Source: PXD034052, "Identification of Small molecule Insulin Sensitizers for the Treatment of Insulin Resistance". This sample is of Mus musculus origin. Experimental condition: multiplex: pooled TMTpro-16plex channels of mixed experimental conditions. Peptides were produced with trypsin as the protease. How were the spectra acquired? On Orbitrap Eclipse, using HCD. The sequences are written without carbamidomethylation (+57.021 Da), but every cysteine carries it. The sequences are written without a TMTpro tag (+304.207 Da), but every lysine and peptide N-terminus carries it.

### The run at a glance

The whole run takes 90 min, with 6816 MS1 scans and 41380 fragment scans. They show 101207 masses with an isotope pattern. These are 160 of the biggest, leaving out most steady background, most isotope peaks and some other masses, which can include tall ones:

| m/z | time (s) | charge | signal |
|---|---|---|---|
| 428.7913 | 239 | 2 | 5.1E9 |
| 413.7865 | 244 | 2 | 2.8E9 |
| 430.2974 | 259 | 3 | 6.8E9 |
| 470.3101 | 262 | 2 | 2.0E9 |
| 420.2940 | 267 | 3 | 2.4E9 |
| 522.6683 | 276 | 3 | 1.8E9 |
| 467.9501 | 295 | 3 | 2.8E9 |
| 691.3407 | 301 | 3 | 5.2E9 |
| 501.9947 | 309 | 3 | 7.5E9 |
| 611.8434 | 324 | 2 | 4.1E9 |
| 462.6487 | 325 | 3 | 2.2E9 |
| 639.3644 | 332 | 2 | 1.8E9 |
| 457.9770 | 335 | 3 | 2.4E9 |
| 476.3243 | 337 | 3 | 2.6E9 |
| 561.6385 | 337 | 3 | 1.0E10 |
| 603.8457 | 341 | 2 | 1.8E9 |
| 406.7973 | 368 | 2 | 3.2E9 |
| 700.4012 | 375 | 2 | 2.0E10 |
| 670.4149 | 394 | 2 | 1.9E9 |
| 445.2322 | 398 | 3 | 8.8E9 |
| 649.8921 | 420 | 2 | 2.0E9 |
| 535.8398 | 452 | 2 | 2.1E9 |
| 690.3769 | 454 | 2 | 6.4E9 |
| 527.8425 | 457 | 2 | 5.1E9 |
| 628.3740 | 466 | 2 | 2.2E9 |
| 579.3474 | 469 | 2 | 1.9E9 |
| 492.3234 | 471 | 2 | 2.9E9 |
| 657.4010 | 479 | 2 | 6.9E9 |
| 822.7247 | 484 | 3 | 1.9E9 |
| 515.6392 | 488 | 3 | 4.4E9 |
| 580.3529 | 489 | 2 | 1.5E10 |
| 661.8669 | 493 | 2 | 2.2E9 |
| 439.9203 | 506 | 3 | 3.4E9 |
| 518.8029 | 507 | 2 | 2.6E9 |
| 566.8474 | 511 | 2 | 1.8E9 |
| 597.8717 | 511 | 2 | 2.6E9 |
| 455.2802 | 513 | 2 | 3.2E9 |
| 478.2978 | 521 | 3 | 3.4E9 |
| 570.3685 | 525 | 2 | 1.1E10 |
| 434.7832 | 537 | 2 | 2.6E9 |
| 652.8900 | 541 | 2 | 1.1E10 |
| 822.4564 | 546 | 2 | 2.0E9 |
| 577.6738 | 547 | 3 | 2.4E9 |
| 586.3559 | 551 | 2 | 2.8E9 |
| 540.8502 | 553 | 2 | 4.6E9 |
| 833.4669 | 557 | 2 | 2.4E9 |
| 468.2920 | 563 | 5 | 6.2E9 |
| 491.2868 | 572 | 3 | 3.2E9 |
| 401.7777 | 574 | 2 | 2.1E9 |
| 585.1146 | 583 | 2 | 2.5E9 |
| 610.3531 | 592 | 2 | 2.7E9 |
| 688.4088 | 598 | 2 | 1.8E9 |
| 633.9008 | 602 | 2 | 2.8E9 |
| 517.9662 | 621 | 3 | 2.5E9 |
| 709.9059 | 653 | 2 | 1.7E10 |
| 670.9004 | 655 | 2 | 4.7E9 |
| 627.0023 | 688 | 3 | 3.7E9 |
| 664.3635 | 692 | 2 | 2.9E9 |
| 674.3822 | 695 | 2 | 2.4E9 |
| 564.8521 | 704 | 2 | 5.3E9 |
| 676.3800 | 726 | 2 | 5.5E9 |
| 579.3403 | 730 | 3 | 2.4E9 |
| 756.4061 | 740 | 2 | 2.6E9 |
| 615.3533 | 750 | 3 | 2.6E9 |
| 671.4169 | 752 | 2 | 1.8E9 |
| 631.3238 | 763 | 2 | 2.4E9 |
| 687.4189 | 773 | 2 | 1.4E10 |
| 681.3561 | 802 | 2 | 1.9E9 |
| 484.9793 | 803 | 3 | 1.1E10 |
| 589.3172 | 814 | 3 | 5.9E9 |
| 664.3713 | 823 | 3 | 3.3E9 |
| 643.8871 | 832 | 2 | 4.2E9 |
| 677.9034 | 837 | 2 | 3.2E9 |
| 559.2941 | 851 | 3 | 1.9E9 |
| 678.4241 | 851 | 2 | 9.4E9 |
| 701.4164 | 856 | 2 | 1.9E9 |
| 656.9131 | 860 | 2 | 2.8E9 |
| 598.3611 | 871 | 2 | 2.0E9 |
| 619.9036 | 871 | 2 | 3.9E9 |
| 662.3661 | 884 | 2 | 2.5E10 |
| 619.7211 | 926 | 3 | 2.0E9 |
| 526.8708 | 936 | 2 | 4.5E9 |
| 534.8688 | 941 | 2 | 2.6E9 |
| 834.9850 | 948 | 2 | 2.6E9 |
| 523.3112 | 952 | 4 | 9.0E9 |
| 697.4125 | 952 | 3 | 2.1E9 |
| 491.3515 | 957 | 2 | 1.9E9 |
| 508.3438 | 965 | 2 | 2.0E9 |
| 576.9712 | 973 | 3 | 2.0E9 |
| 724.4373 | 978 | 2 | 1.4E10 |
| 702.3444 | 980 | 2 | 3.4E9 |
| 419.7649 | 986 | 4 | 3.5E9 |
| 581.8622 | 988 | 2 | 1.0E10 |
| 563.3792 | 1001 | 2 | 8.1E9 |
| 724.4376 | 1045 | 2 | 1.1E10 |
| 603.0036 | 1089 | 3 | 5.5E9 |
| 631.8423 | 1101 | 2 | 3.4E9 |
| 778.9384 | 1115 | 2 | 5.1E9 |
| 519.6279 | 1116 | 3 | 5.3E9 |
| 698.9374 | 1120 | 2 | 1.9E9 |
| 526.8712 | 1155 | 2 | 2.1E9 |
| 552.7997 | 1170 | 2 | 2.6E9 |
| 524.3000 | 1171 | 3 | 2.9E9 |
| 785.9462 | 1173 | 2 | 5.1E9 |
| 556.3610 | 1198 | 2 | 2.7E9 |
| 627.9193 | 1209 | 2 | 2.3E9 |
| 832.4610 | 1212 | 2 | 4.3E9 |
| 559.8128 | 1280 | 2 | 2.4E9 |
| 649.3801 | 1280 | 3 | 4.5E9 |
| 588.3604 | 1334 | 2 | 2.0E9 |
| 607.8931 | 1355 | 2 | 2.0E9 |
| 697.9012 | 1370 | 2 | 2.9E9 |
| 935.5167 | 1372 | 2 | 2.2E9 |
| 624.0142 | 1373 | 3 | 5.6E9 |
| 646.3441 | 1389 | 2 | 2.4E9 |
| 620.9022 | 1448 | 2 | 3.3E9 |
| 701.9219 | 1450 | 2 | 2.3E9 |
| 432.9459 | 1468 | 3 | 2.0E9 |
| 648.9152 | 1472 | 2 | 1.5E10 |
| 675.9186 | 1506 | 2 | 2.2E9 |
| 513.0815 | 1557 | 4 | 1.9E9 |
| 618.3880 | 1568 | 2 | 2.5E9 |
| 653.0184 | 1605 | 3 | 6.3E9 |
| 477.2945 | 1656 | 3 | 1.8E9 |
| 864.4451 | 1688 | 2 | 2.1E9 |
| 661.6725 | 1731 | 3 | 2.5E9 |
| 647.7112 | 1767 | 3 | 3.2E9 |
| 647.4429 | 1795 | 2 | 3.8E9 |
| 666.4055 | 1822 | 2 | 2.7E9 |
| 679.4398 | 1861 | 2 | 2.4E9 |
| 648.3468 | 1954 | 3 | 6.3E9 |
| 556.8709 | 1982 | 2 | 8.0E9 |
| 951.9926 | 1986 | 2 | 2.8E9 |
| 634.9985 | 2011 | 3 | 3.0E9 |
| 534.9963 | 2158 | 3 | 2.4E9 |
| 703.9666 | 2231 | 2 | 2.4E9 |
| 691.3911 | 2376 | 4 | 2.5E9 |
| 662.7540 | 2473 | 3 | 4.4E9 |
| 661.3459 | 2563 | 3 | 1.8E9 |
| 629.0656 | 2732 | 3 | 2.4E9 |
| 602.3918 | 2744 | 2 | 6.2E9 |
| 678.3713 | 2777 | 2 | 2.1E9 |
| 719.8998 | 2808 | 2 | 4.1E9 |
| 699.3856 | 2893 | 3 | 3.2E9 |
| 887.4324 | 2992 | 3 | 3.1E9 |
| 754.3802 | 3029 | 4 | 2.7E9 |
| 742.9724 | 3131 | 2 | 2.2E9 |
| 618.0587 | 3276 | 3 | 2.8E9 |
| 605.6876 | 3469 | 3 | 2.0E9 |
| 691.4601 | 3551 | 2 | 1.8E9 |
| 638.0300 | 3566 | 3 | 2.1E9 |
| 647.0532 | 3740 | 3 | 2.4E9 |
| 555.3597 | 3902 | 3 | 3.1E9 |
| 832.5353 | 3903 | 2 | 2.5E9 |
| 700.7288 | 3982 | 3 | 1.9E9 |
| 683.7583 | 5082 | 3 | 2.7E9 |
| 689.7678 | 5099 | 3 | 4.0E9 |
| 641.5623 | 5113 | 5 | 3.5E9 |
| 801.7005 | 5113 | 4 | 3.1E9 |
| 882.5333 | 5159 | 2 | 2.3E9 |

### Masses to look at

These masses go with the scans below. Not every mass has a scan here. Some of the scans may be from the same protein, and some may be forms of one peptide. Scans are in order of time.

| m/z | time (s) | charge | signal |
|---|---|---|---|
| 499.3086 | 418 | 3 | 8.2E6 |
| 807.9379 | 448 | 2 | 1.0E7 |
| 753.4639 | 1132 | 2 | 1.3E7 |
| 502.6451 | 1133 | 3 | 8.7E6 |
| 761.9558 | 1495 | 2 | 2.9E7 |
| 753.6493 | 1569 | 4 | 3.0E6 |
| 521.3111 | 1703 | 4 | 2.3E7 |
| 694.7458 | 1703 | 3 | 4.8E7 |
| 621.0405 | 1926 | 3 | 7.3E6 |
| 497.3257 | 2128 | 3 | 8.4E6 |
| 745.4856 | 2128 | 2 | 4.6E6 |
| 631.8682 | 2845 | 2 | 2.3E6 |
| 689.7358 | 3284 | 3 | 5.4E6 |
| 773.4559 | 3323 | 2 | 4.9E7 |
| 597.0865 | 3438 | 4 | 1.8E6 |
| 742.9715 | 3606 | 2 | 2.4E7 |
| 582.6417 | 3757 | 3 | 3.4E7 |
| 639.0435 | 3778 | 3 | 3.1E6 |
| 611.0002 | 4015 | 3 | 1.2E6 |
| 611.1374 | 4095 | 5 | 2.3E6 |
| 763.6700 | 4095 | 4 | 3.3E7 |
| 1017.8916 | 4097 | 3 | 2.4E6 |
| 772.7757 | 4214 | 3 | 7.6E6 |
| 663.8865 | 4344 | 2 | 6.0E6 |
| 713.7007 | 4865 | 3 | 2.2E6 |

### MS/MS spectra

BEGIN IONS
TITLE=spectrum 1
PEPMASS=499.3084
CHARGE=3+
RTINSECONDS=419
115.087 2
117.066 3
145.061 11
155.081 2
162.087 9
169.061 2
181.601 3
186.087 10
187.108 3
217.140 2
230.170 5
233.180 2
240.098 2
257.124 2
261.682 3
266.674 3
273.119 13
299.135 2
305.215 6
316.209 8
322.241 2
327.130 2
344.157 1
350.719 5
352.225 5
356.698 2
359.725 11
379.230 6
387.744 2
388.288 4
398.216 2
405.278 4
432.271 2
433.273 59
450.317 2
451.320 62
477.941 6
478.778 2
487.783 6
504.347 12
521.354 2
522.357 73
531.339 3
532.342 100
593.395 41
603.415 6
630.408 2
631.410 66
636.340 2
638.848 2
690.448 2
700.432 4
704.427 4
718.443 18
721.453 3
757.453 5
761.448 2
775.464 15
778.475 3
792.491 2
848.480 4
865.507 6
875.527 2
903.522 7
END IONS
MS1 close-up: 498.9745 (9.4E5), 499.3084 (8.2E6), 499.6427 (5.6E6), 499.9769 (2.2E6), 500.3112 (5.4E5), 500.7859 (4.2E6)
Assigned peaks:
m/z 532.342: b2
m/z 522.357: y2
m/z 631.410: b3
m/z 451.320: y1
m/z 433.273: b1
m/z 593.395: y3
m/z 718.443: b4
m/z 775.464: b5
m/z 273.119: internal SGQ
m/z 504.347: a2
m/z 145.061: internal SG
m/z 186.087: internal GQ
m/z 903.522: b6
m/z 865.507: y6
m/z 603.415: a3
m/z 305.215: tag ion
m/z 757.453: b5-H2O
m/z 704.427: y4-NH3
m/z 405.278: a1
m/z 700.432: b4-H2O
m/z 848.480: y6-NH3
m/z 721.453: y4
m/z 778.475: y5
m/z 117.066: internal SG-CO
m/z 187.108: internal VS
m/z 261.682: y2++
m/z 761.448: y5-NH3
m/z 257.124: internal GQA
m/z 690.448: a4
m/z 875.527: a6
m/z 344.157: internal SGQA
Top hit: QVVSGQAAK
Confidence: 0.99

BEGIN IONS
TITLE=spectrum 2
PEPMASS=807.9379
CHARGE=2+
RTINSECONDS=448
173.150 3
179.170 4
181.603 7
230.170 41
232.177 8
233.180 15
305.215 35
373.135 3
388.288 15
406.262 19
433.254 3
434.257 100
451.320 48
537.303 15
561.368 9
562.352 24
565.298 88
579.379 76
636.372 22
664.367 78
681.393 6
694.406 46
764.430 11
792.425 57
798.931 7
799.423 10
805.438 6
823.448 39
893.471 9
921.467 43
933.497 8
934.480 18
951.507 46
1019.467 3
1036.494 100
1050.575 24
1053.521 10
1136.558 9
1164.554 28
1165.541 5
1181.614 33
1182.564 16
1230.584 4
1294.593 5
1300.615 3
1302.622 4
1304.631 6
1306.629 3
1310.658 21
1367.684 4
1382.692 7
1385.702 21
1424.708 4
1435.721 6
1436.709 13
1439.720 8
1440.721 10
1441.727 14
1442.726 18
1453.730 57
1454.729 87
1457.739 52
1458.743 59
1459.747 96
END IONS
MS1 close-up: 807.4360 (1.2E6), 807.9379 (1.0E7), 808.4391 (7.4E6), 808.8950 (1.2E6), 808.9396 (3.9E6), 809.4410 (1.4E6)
Assigned peaks:
m/z 1036.494: b6
m/z 434.257: b1
m/z 565.298: b2
m/z 664.367: b3
m/z 579.379: y2
m/z 792.425: b4
m/z 451.320: y1
m/z 951.507: y5
m/z 694.406: y3
m/z 921.467: b5
m/z 823.448: y4
m/z 305.215: tag ion
m/z 1181.614: y7
m/z 1164.554: b7
m/z 1050.575: y6
m/z 562.352: y2-NH3
m/z 636.372: a3
m/z 406.262: a1
m/z 934.480: y5-NH3
m/z 537.303: a2
m/z 764.430: a4
m/z 799.423: prec-NH3++
m/z 1136.558: a7
m/z 893.471: a5
m/z 561.368: y2-H2O
m/z 933.497: y5-H2O
m/z 798.931: prec-H2O++
m/z 805.438: y4-H2O
m/z 1019.467: b6-NH3
m/z 373.135: internal QED
Top hit: EMVQEDQK
Confidence: 0.99

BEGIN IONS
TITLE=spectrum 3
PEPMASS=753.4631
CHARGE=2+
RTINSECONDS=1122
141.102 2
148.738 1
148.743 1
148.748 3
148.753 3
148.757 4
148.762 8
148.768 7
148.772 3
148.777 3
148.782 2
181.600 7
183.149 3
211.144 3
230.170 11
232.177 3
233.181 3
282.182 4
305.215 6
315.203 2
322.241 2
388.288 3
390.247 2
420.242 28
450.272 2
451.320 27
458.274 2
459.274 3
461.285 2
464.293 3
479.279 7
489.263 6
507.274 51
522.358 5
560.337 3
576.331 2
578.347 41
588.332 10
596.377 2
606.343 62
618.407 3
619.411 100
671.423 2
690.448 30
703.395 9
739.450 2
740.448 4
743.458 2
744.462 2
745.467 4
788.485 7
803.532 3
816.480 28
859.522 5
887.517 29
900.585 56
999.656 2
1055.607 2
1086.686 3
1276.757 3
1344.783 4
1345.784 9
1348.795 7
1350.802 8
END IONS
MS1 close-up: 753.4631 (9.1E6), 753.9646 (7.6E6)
Assigned peaks:
m/z 619.411: y3
m/z 606.343: b3
m/z 900.585: y6
m/z 507.274: b2
m/z 578.347: a3
m/z 690.448: y4
m/z 887.517: b6
m/z 420.242: b1
m/z 816.480: b5
m/z 451.320: y1
m/z 588.332: b3-H2O
m/z 703.395: b4
m/z 788.485: a5
m/z 479.279: a2
m/z 489.263: b2-H2O
m/z 305.215: tag ion
m/z 522.358: y2
m/z 859.522: a6
m/z 282.182: internal PLA
m/z 183.149: internal PL-CO
m/z 803.532: y5
m/z 211.144: internal PL
m/z 1086.686: y8
m/z 744.462: prec-H2O++
m/z 1055.607: b8
m/z 999.656: y7
m/z 450.272: internal PLAPA
Top hit: DSVPLAPAK
Confidence: 0.99

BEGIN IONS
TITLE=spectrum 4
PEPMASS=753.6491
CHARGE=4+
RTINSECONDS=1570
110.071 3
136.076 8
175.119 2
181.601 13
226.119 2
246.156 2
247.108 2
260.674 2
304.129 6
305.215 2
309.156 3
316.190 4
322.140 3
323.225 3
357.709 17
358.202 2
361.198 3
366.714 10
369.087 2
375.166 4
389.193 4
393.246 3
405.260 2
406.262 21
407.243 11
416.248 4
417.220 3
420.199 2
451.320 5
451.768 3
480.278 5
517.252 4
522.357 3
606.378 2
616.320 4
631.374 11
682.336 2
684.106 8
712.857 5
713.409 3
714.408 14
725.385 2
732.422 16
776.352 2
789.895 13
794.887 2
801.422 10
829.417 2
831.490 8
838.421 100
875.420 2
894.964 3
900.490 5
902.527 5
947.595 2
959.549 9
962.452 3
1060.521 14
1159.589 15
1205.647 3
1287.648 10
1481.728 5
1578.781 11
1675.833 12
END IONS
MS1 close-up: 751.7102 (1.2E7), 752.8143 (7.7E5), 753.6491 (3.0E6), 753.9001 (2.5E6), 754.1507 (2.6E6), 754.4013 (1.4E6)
Assigned peaks:
m/z 838.421: y15++
m/z 406.262: b1
m/z 732.422: b4
m/z 1159.589: y10
m/z 1060.521: y9
m/z 714.408: b4-H2O
m/z 789.895: y14++
m/z 1675.833: y15
m/z 631.374: b3
m/z 1578.781: y14
m/z 1287.648: y11
m/z 801.422: y7
m/z 959.549: b7
m/z 136.076: Imm-Y
m/z 831.490: b5
m/z 304.129: internal GYT-H2O
m/z 902.527: b6
m/z 712.857: y12++
m/z 1481.728: y13
m/z 900.490: y8
m/z 517.252: internal PPGHQ
m/z 389.193: internal PPGH
m/z 616.320: internal PPGHQV
m/z 110.071: Imm-H
m/z 417.220: y3
m/z 1205.647: b9-H2O
m/z 322.140: internal GYT
m/z 894.964: y16++
m/z 305.215: tag ion
m/z 829.417: y15-H2O++
m/z 175.119: y1
m/z 226.119: internal PQ
m/z 420.199: internal PGHQ
Top hit: TPQTVAGYTIPPGHQVCVSPTVNQR
Confidence: 0.99

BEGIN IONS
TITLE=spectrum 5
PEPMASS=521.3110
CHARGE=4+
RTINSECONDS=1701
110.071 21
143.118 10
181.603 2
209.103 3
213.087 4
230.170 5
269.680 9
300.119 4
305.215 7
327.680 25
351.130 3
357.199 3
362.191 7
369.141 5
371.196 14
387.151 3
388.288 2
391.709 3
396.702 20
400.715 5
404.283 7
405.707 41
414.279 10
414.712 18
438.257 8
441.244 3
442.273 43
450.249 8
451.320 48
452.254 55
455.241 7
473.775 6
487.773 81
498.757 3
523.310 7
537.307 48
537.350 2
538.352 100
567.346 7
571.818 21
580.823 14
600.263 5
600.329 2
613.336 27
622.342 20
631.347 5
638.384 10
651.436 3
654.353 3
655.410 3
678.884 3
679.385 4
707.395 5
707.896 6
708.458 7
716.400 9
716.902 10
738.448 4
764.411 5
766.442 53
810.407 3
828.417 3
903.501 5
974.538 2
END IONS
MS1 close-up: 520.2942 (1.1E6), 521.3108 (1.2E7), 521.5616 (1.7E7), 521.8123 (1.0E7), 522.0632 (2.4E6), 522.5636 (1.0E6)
Assigned peaks:
m/z 538.352: y2
m/z 487.773: b6++
m/z 452.254: b5++
m/z 766.442: b4
m/z 537.307: b7++
m/z 451.320: y1
m/z 110.071: Imm-H
m/z 571.818: b8-H2O++
m/z 622.342: b9-H2O++
m/z 580.823: b8++
m/z 638.384: b3
m/z 716.902: b11++ isotope
m/z 716.400: b11++
m/z 269.680: y2++
m/z 305.215: tag ion
m/z 567.346: b2
m/z 708.458: y4
m/z 404.283: b1
m/z 707.896: b11-H2O++ isotope
m/z 631.347: b9++
m/z 707.395: b11-H2O++
m/z 903.501: b5
m/z 679.385: b10-H2O++ isotope
m/z 738.448: a4
m/z 651.436: y3
m/z 678.884: b10-H2O++
m/z 209.103: internal HA
m/z 974.538: b6
Top hit: VYAQHAVSTLGISK
Confidence: 0.99

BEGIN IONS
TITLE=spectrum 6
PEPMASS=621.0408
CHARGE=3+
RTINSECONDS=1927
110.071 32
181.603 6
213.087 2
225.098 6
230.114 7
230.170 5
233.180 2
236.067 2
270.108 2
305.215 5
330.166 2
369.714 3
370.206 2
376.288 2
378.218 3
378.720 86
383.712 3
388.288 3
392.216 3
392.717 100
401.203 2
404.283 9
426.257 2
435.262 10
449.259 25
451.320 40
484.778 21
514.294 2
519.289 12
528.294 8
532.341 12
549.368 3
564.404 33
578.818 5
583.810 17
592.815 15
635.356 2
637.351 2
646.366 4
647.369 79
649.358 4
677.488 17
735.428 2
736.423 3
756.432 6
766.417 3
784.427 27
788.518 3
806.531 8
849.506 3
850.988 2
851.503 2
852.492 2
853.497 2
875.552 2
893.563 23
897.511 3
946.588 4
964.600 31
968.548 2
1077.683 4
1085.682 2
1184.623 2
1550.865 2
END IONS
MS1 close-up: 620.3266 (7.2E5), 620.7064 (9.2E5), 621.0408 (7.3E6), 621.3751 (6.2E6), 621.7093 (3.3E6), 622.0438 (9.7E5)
Assigned peaks:
m/z 392.717: b4++
m/z 647.369: b3
m/z 451.320: y1
m/z 564.404: y2
m/z 110.071: Imm-H
m/z 964.600: y6
m/z 784.427: b4
m/z 449.259: b5++
m/z 893.563: y5
m/z 484.778: b6++
m/z 677.488: y3
m/z 583.810: b8-H2O++
m/z 592.815: b8++
m/z 519.289: b7-H2O++
m/z 532.341: b2
m/z 404.283: b1
m/z 806.531: y4
m/z 528.294: b7++
m/z 756.432: a4
m/z 305.215: tag ion
m/z 1077.683: y7
m/z 649.358: b9++
m/z 946.588: y6-H2O
m/z 766.417: b4-H2O
m/z 897.511: b5
m/z 383.712: b4-H2O++
m/z 788.518: y4-H2O
m/z 330.166: internal SEL
m/z 1184.623: b8
m/z 875.552: y5-H2O
m/z 376.288: a1
m/z 968.548: b6
m/z 401.203: internal IASE
Top hit: VQDHIASELLK
Confidence: 0.99

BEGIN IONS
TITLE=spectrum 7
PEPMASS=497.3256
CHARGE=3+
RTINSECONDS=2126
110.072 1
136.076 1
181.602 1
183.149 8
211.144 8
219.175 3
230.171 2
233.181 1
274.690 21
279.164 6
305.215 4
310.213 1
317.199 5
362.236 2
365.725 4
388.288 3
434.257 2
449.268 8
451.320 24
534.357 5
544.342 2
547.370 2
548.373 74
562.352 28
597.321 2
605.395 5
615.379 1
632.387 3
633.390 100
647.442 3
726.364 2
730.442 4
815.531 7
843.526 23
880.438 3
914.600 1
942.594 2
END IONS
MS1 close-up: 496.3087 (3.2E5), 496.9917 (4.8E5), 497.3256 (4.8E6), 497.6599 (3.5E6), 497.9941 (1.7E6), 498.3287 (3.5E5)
Assigned peaks:
m/z 633.390: b4
m/z 548.373: y2
m/z 562.352: b3
m/z 451.320: y1
m/z 843.526: b6
m/z 274.690: y2++
m/z 211.144: internal PL
m/z 183.149: internal PL-CO
m/z 449.268: b2
m/z 815.531: a6
m/z 605.395: a4
m/z 534.357: a3
m/z 730.442: b5
m/z 305.215: tag ion
m/z 647.442: y3
m/z 942.594: b7
m/z 544.342: b3-H2O
m/z 362.236: b1
m/z 914.600: a7
m/z 615.379: b4-H2O
m/z 310.213: y6+++
Top hit: GSLAPLVPK
Confidence: 0.99

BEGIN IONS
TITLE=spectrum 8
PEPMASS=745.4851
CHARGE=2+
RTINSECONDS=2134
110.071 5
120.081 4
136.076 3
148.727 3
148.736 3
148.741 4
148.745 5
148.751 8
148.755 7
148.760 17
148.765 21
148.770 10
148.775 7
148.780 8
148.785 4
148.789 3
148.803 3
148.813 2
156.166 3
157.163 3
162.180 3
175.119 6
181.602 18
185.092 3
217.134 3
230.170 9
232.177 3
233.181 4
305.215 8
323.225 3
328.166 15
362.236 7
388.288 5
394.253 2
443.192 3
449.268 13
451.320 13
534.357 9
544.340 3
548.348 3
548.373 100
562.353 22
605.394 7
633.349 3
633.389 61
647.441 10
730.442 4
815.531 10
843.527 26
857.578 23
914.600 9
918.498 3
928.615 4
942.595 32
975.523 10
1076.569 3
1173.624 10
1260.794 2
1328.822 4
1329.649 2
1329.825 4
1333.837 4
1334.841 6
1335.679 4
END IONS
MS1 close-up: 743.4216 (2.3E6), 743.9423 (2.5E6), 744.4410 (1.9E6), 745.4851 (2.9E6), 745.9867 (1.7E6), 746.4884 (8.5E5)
Same neutral mass as scan 7, at another charge and at about the same time. Recurring here: that scan's b3, b4, b5, b6, b7, y1, y2 and y3.
Assigned peaks:
m/z 548.373: y2
m/z 633.389: b4
m/z 942.595: b7
m/z 843.527: b6
m/z 857.578: y5
m/z 562.353: b3
m/z 449.268: b2
m/z 451.320: y1
m/z 647.441: y3
m/z 815.531: a6
m/z 534.357: a3
m/z 914.600: a7
m/z 305.215: tag ion
m/z 605.394: a4
m/z 362.236: b1
m/z 730.442: b5
m/z 928.615: y6
m/z 544.340: b3-H2O
Top hit: GSLAPLVPK
Confidence: 0.99

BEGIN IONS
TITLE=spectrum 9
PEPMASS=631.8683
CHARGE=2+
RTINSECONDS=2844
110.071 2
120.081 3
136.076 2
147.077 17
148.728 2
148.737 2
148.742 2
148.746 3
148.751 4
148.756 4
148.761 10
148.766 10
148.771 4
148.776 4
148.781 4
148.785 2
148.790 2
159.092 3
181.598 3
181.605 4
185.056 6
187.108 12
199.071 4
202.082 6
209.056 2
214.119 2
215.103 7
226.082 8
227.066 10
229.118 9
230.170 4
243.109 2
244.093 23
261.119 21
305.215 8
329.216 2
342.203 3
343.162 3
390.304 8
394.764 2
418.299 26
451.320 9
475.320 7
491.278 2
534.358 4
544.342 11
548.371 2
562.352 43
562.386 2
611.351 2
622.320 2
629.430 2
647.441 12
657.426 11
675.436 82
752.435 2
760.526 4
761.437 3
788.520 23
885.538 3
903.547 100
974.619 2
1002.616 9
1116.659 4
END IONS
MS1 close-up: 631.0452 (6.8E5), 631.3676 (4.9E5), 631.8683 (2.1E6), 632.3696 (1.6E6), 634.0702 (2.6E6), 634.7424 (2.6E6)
Assigned peaks:
m/z 903.547: b6
m/z 675.436: b4
m/z 562.352: b3
m/z 418.299: b1
m/z 244.093: y2-NH3
m/z 788.520: b5
m/z 261.119: y2
m/z 147.077: y1
m/z 187.108: internal DV-CO
m/z 647.441: a4
m/z 657.426: b4-H2O
m/z 544.342: b3-H2O
m/z 1002.616: b7
m/z 229.118: internal ID
m/z 305.215: tag ion
m/z 390.304: a1
m/z 475.320: b2
m/z 215.103: internal DV
m/z 760.526: a5
m/z 534.358: a3
m/z 1116.659: b8
m/z 343.162: y3-NH3
m/z 885.538: b6-H2O
m/z 342.203: internal LID
m/z 974.619: a7
m/z 243.109: y2-H2O
m/z 214.119: internal VN
Top hit: IGSLIDVNQ
Confidence: 0.99

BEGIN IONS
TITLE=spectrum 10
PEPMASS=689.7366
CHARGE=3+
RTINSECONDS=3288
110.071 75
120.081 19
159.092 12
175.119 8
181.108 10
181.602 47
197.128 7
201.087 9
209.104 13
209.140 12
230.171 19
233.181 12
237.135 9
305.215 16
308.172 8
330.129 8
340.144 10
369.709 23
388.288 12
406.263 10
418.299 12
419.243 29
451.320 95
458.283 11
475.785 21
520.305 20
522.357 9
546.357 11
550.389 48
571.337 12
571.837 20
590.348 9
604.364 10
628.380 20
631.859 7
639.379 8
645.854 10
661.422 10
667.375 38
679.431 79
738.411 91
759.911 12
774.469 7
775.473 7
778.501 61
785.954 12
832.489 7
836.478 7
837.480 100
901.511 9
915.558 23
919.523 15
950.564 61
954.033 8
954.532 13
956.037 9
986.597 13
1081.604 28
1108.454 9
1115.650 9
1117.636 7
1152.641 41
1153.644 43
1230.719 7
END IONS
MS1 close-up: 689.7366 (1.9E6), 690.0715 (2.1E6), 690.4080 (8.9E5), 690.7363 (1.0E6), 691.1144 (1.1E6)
Assigned peaks:
m/z 837.480: b5
m/z 451.320: y1
m/z 738.411: b4
m/z 679.431: y3
m/z 110.071: Imm-H
m/z 778.501: y4
m/z 950.564: b6
m/z 550.389: y2
m/z 1153.644: b8 isotope
m/z 1152.641: b8
m/z 667.375: b3
m/z 1081.604: b7
m/z 915.558: y5
m/z 520.305: b2
m/z 120.081: Imm-F
m/z 305.215: tag ion
m/z 209.104: internal AH
m/z 986.597: y6
m/z 209.140: internal HV-CO
m/z 458.283: y5++
m/z 661.422: y3-H2O
m/z 181.108: internal AH-CO
m/z 340.144: internal MAH
m/z 406.263: b1
m/z 237.135: internal HV
m/z 639.379: a3
m/z 308.172: internal AHV
m/z 1230.719: y8
m/z 1117.636: y7
Top hit: TNFAVLMAHVEVK
Confidence: 0.99

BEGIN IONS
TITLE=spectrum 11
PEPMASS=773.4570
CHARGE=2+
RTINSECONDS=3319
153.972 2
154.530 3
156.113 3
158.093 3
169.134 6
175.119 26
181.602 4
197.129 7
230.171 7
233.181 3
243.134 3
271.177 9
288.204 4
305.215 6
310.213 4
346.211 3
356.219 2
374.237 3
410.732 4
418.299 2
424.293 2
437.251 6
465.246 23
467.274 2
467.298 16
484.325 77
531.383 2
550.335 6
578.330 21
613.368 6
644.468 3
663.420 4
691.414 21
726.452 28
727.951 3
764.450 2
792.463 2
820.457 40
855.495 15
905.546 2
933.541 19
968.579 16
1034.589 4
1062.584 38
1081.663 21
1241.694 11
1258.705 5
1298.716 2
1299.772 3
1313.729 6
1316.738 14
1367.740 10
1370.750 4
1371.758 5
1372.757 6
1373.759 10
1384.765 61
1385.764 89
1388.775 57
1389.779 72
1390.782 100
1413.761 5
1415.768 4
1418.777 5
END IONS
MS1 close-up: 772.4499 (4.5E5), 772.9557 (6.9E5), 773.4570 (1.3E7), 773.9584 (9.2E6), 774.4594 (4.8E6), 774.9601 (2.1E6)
Assigned peaks:
m/z 484.325: y4
m/z 820.457: b4
m/z 1062.584: b6
m/z 726.452: y6
m/z 175.119: y1
m/z 465.246: b1
m/z 691.414: b3
m/z 1081.663: y9
m/z 578.330: b2
m/z 933.541: b5
m/z 968.579: y8
m/z 467.298: y4-NH3
m/z 855.495: y7
m/z 271.177: y2-NH3
m/z 197.129: internal PV
m/z 550.335: a2
m/z 169.134: internal PV-CO
m/z 437.251: a1
m/z 613.368: y5
m/z 305.215: tag ion
m/z 1258.705: b8
m/z 663.420: a3
m/z 310.213: internal PVL
m/z 288.204: y2
m/z 1034.589: a6
m/z 158.093: y1-NH3
m/z 243.134: internal IE
m/z 792.463: a4
m/z 356.219: internal LIE
m/z 764.450: prec-H2O++
m/z 905.546: a5
Top hit: CLIELEPVLR
Confidence: 0.99

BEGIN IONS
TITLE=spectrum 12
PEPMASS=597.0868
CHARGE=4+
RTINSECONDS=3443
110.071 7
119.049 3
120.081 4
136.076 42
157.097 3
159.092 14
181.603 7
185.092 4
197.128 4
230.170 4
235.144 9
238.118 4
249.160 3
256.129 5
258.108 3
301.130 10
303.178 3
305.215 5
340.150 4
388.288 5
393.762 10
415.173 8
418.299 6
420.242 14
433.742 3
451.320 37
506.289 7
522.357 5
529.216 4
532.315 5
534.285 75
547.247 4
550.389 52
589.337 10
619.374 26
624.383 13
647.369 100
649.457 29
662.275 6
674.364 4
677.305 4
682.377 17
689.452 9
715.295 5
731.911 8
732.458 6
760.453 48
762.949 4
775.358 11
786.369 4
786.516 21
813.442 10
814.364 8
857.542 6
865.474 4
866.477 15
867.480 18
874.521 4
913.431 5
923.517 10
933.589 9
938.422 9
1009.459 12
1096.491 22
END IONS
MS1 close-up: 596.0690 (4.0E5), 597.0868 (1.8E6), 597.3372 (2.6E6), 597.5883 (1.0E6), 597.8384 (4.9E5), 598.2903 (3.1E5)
Assigned peaks:
m/z 647.369: b3
m/z 534.285: b2
m/z 550.389: y2
m/z 760.453: b4
m/z 136.076: Imm-Y
m/z 451.320: y1
m/z 649.457: y3
m/z 619.374: a3
m/z 786.516: y4
m/z 682.377: y8++
m/z 420.242: b1
m/z 159.092: Imm-W
m/z 813.442: y10++
m/z 923.517: b5
m/z 393.762: y4++
m/z 589.337: y7++
m/z 301.130: internal WN
m/z 731.911: y9++
m/z 415.173: internal WNN
m/z 506.289: a2
m/z 110.071: Imm-H
m/z 732.458: a4
m/z 305.215: tag ion
m/z 532.315: y6++
m/z 529.216: internal NNYH
Top hit: DNLLYVWNNYHVVK
Confidence: 0.99

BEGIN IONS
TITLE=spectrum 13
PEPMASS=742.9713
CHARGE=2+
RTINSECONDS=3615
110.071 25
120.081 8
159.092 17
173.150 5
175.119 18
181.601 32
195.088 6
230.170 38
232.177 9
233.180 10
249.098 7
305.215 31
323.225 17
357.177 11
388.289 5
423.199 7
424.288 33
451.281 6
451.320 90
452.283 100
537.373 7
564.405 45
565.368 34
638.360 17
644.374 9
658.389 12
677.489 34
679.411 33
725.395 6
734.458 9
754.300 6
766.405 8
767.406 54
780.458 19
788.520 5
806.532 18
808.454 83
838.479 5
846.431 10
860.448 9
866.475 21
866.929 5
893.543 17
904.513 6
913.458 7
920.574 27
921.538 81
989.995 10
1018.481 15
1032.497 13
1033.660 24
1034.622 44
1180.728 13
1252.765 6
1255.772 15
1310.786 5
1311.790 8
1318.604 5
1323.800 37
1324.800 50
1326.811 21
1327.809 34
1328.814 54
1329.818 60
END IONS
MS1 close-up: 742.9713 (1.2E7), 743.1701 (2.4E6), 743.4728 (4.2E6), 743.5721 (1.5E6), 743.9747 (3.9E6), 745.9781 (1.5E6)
Assigned peaks:
m/z 452.283: b1
m/z 451.320: y1
m/z 808.454: b4
m/z 921.538: b5
m/z 564.405: y2
m/z 1034.622: b6
m/z 565.368: b2
m/z 677.489: y3
m/z 679.411: b3
m/z 424.288: a1
m/z 305.215: tag ion
m/z 920.574: y5
m/z 1033.660: y6
m/z 780.458: a4
m/z 806.532: y4
m/z 893.543: a5
m/z 357.177: internal LNE
m/z 734.458: prec-NH3++
m/z 120.081: Imm-F
m/z 537.373: a2
m/z 904.513: b5-NH3
m/z 788.520: y4-H2O
Top hit: FLNELIK
Confidence: 0.80
Runners-up: FLNELLK, probability 0.05

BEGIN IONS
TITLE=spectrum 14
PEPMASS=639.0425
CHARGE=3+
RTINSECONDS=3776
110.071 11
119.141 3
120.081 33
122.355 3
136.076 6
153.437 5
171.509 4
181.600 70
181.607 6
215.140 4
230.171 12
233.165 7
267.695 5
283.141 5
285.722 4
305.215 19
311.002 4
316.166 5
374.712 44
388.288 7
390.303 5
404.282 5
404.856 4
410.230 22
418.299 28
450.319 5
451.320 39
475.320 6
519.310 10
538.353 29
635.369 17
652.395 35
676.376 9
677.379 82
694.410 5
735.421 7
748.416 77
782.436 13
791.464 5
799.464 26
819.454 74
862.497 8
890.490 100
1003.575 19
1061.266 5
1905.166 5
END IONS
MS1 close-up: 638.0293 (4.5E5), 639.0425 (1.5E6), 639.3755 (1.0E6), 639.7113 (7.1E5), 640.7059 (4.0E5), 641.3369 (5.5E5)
Assigned peaks:
m/z 890.490: b7
m/z 677.379: b4
m/z 748.416: b5
m/z 819.454: b6
m/z 451.320: y1
m/z 652.395: y3
m/z 120.081: Imm-F
m/z 538.353: y2
m/z 418.299: b1
m/z 799.464: y4
m/z 1003.575: b8
m/z 305.215: tag ion
m/z 635.369: y3-NH3
m/z 782.436: y4-NH3
m/z 862.497: a7
m/z 475.320: b2
m/z 791.464: a6
m/z 390.303: a1
Top hit: LGSDAAALLFNSK
Confidence: 0.99

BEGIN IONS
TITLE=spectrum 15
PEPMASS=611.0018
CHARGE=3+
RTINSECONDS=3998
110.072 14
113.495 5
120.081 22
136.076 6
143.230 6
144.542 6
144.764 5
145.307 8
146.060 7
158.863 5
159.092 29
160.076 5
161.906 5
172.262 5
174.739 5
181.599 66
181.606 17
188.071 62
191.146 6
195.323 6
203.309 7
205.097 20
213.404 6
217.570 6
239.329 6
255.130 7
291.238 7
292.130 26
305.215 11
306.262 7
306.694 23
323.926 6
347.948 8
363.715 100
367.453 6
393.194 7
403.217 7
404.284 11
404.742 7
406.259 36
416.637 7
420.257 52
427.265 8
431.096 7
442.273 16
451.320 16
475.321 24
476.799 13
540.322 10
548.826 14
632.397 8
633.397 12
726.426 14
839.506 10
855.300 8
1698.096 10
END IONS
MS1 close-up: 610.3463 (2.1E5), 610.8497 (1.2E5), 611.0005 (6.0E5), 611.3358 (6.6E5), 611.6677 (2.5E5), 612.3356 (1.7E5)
Assigned peaks:
m/z 363.715: b4++
m/z 420.257: b5++
m/z 159.092: Imm-W
m/z 292.130: y2
m/z 475.321: b2
m/z 306.694: b3++
m/z 205.097: y1
m/z 726.426: b4
m/z 110.072: Imm-H
m/z 548.826: b8++
m/z 476.799: b6++
m/z 404.284: b1
m/z 305.215: tag ion
m/z 839.506: b5
Top hit: VAHNILSGASWVSW
Confidence: 0.99

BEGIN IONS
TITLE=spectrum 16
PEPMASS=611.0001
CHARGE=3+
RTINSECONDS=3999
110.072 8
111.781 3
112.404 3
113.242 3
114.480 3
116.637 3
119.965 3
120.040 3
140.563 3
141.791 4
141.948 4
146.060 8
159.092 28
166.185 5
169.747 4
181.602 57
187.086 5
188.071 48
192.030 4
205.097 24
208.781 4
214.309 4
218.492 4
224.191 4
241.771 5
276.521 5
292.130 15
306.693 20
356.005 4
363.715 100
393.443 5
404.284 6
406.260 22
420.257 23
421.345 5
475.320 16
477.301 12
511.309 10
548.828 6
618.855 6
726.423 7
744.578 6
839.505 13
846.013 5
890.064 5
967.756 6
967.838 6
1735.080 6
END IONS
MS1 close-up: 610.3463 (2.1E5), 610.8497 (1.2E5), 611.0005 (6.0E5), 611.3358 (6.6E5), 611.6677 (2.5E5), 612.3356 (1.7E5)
Same precursor as scan 15 and at about the same time. Recurring here: scan 15's b3++, b4, b4++, b5, b5++, b8++, y1 and y2.
Assigned peaks:
m/z 363.715: b4++
m/z 159.092: Imm-W
m/z 205.097: y1
m/z 420.257: b5++
m/z 306.693: b3++
m/z 475.320: b2
m/z 292.130: y2
m/z 839.505: b5
m/z 511.309: b7-H2O++
m/z 110.072: Imm-H
m/z 726.423: b4
m/z 548.828: b8++
m/z 618.855: b10-H2O++
m/z 404.284: b1
m/z 187.086: y1-H2O
Top hit: VAHNILSGASWVSW
Confidence: 0.99

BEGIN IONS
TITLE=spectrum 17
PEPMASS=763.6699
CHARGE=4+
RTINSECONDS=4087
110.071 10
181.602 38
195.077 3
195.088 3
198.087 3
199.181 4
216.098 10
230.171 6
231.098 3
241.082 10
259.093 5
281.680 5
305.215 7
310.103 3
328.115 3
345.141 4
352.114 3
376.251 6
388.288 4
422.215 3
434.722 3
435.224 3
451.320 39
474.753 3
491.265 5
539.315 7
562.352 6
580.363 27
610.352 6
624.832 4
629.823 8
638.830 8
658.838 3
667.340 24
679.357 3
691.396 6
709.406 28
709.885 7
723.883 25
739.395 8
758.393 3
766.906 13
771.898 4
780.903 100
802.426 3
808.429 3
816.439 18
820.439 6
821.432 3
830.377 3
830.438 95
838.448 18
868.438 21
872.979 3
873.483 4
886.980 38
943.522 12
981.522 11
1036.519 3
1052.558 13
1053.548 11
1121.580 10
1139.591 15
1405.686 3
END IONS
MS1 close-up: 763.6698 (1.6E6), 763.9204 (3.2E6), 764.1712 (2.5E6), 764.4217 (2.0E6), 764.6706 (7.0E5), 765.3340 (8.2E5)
Assigned peaks:
m/z 780.903: b12++
m/z 830.438: b13++
m/z 451.320: y1
m/z 886.980: b14++
m/z 709.406: y3
m/z 580.363: y2
m/z 723.883: b11++
m/z 667.340: b10++
m/z 868.438: b5
m/z 838.448: y4
m/z 1139.591: b8
m/z 1052.558: b7
m/z 943.522: b15++
m/z 1053.548: y6
m/z 981.522: b6
m/z 216.098: internal SQ
m/z 110.071: Imm-H
m/z 1121.580: b8-H2O
m/z 241.082: internal EE-H2O
m/z 739.395: b4
m/z 629.823: b9-H2O++
m/z 638.830: b9++
m/z 539.315: b2
m/z 305.215: tag ion
m/z 610.352: b3
m/z 691.396: y3-H2O
m/z 820.439: y4-H2O
m/z 376.251: b1
m/z 562.352: y2-H2O
m/z 281.680: y2-H2O++
m/z 259.093: internal EE
m/z 345.141: internal SQE
m/z 771.898: b12-H2O++
m/z 474.753: y5-H2O++
m/z 422.215: internal HGLN
m/z 195.088: internal HG
m/z 198.087: internal SQ-H2O
m/z 1036.519: y6-NH3
m/z 231.098: internal EE-CO
Top hit: AYAEELASHGLNVILISQEEEK
Confidence: 0.99

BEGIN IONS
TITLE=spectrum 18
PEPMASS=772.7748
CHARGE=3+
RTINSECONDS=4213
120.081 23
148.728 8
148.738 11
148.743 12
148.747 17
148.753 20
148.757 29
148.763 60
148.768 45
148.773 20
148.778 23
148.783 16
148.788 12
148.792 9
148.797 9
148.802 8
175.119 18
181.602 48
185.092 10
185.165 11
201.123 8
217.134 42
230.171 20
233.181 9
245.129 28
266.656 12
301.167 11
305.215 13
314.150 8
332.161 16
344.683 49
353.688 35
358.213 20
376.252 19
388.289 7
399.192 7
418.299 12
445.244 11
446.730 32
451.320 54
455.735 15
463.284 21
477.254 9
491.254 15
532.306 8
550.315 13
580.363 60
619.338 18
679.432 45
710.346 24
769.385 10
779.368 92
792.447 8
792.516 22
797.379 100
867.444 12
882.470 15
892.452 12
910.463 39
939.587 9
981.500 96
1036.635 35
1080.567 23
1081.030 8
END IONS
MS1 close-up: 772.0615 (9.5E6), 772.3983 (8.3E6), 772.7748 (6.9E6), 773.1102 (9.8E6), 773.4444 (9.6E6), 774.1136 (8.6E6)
Assigned peaks:
m/z 797.379: b5
m/z 981.500: b7
m/z 779.368: b5-H2O
m/z 580.363: y2
m/z 451.320: y1
m/z 679.432: y3
m/z 217.134: internal PF-CO
m/z 910.463: b6
m/z 1036.635: y6
m/z 245.129: internal PF
m/z 710.346: b4
m/z 120.081: Imm-F
m/z 1080.567: b8
m/z 792.516: y4
m/z 463.284: b2
m/z 358.213: internal PFL
m/z 376.252: b1
m/z 332.161: internal SPF
m/z 882.470: a6
m/z 550.315: b3
m/z 305.215: tag ion
m/z 892.452: b6-H2O
m/z 445.244: internal ISPF
m/z 769.385: a5
m/z 185.092: internal SP
m/z 939.587: y5
m/z 532.306: b3-H2O
m/z 314.150: internal SPF-H2O
m/z 201.123: internal SL
Top hit: ASSCSLAVISPFLVEK
Confidence: 0.99

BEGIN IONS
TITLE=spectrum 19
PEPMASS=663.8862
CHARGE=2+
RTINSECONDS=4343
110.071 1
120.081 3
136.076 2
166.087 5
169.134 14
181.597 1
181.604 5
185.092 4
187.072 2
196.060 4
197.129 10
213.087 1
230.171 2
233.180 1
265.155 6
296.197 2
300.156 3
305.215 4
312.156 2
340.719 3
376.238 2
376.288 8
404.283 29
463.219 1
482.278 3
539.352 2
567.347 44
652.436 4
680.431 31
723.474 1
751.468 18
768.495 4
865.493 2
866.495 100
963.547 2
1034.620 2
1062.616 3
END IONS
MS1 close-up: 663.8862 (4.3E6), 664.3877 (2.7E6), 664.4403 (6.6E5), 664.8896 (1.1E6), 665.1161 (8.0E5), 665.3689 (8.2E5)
Assigned peaks:
m/z 866.495: b5
m/z 567.347: b2
m/z 680.431: b3
m/z 404.283: b1
m/z 751.468: b4
m/z 169.134: internal PV-CO
m/z 197.129: internal PV
m/z 376.288: a1
m/z 265.155: y2
m/z 166.087: y1
m/z 652.436: a3
m/z 305.215: tag ion
m/z 185.092: internal DP-CO
m/z 120.081: Imm-F
m/z 1062.616: b7
m/z 300.156: internal LAD
m/z 539.352: a2
m/z 312.156: internal DPV
m/z 136.076: Imm-Y
m/z 187.072: internal AD
m/z 963.547: b6
m/z 296.197: internal PVV
m/z 1034.620: a7
m/z 213.087: internal DP
m/z 723.474: a4
m/z 463.219: internal YLAD
Top hit: VYLADPVVF
Confidence: 0.99

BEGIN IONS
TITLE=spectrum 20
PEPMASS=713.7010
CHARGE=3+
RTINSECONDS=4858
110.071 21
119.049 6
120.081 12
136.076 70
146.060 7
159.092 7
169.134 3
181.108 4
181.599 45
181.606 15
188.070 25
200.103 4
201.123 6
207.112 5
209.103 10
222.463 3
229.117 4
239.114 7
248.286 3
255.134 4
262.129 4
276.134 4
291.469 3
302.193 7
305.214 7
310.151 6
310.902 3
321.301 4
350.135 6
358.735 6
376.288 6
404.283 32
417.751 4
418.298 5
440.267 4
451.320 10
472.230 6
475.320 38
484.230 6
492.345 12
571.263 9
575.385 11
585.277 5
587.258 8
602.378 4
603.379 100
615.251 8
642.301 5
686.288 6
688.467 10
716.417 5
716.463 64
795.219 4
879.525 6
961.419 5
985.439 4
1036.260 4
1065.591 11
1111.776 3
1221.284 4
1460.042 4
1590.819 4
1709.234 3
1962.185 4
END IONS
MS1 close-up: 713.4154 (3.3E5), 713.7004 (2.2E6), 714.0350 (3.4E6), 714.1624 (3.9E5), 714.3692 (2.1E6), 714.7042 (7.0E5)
Assigned peaks:
m/z 603.379: b3
m/z 136.076: Imm-Y
m/z 716.463: b4
m/z 475.320: b2
m/z 404.283: b1
m/z 110.071: Imm-H
m/z 120.081: Imm-F
m/z 575.385: a3
m/z 1065.591: b7
m/z 688.467: a4
m/z 209.103: internal HA
m/z 305.214: tag ion
m/z 159.092: Imm-W
m/z 239.114: internal TH
m/z 350.135: internal YAD
m/z 201.123: internal DL-CO
m/z 484.230: y4
m/z 879.525: b5
m/z 376.288: a1
m/z 310.151: internal THA
m/z 961.419: y9
m/z 585.277: y5
m/z 229.117: internal DL
m/z 276.134: y2
m/z 200.103: internal AQ
m/z 181.108: internal HA-CO
Top hit: VAQLYADLDGGFTHAAW
Confidence: 0.99

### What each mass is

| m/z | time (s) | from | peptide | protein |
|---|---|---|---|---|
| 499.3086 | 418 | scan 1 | QVVSGQAAK | Map6 |
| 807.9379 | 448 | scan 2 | EMVQEDQK | Gga1 |
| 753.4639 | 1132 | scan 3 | DSVPLAPAK | Map6 |
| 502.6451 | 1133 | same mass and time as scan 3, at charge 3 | DSVPLAPAK | Map6 |
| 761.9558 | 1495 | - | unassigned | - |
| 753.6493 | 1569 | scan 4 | TPQTVAGYTIPPGHQVCVSPTVNQR | Cyp51a1 |
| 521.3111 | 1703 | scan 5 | VYAQHAVSTLGISK | Hsdl1 |
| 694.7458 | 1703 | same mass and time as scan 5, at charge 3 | VYAQHAVSTLGISK | Hsdl1 |
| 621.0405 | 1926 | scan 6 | VQDHIASELLK | Map6 |
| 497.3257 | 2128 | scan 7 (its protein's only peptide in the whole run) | GSLAPLVPK | Nek3 (rests on one peptide) |
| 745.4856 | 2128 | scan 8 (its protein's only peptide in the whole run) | GSLAPLVPK | Nek3 (rests on one peptide) |
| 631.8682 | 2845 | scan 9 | IGSLIDVNQ | Magohb (or a close relative) |
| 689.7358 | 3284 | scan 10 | TNFAVLMAHVEVK | Adgrl3 |
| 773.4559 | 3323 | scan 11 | CLIELEPVLR | Ripk2 |
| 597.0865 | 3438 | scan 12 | DNLLYVWNNYHVVK | Adgrl3 |
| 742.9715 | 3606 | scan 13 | FLNELIK (I or L uncertain) | Gga1 (or a close relative) |
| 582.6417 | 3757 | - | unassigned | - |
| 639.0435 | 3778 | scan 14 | LGSDAAALLFNSK | Cyp51a1 |
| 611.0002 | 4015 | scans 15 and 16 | VAHNILSGASWVSW | Spart |
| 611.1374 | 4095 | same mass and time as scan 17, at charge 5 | AYAEELASHGLNVILISQEEEK | Hsdl1 |
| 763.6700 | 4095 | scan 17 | AYAEELASHGLNVILISQEEEK | Hsdl1 |
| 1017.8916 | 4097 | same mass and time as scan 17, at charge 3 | AYAEELASHGLNVILISQEEEK | Hsdl1 |
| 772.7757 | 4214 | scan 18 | ASSCSLAVISPFLVEK | Ripk2 |
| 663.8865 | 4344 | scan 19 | VYLADPVVF | Adgrl3 |
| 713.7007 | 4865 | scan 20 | VAQLYADLDGGFTHAAW | Cyp51a1 |

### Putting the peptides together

- Scans 1, 3 and 6: 3 peptides of Microtubule-associated protein 6 (Map6, Q7TSJ2). These scans cover residues 530-538, 663-673 and 676-684 of its 906 residues.
- Scans 2 and 13: 2 peptides of ADP-ribosylation factor-binding protein GGA1 (Gga1, Q8R0H9). These scans cover residues 90-96 and 199-206 of its 635 residues. 1 of the peptides could also come from a close relative.
- Scans 4, 14 and 20: 3 peptides of Lanosterol 14-alpha demethylase (Cyp51a1, Q8K0C4). These scans cover residues 109-121, 223-239 and 386-410 of its 503 residues.
- Scans 5 and 17: 2 peptides of Inactive hydroxysteroid dehydrogenase-like protein 1 (Hsdl1, Q8BTX9). These scans cover residues 82-103 and 274-287 of its 330 residues.
- Scans 10, 12 and 19: 3 peptides of Adhesion G protein-coupled receptor L3 (Adgrl3, Q80TS3). These scans cover residues 441-454, 862-870 and 923-935 of its 1537 residues.
- Scans 11 and 18: 2 peptides of Receptor-interacting serine/threonine-protein kinase 2 (Ripk2, P58801). These scans cover residues 286-295 and 410-425 of its 539 residues.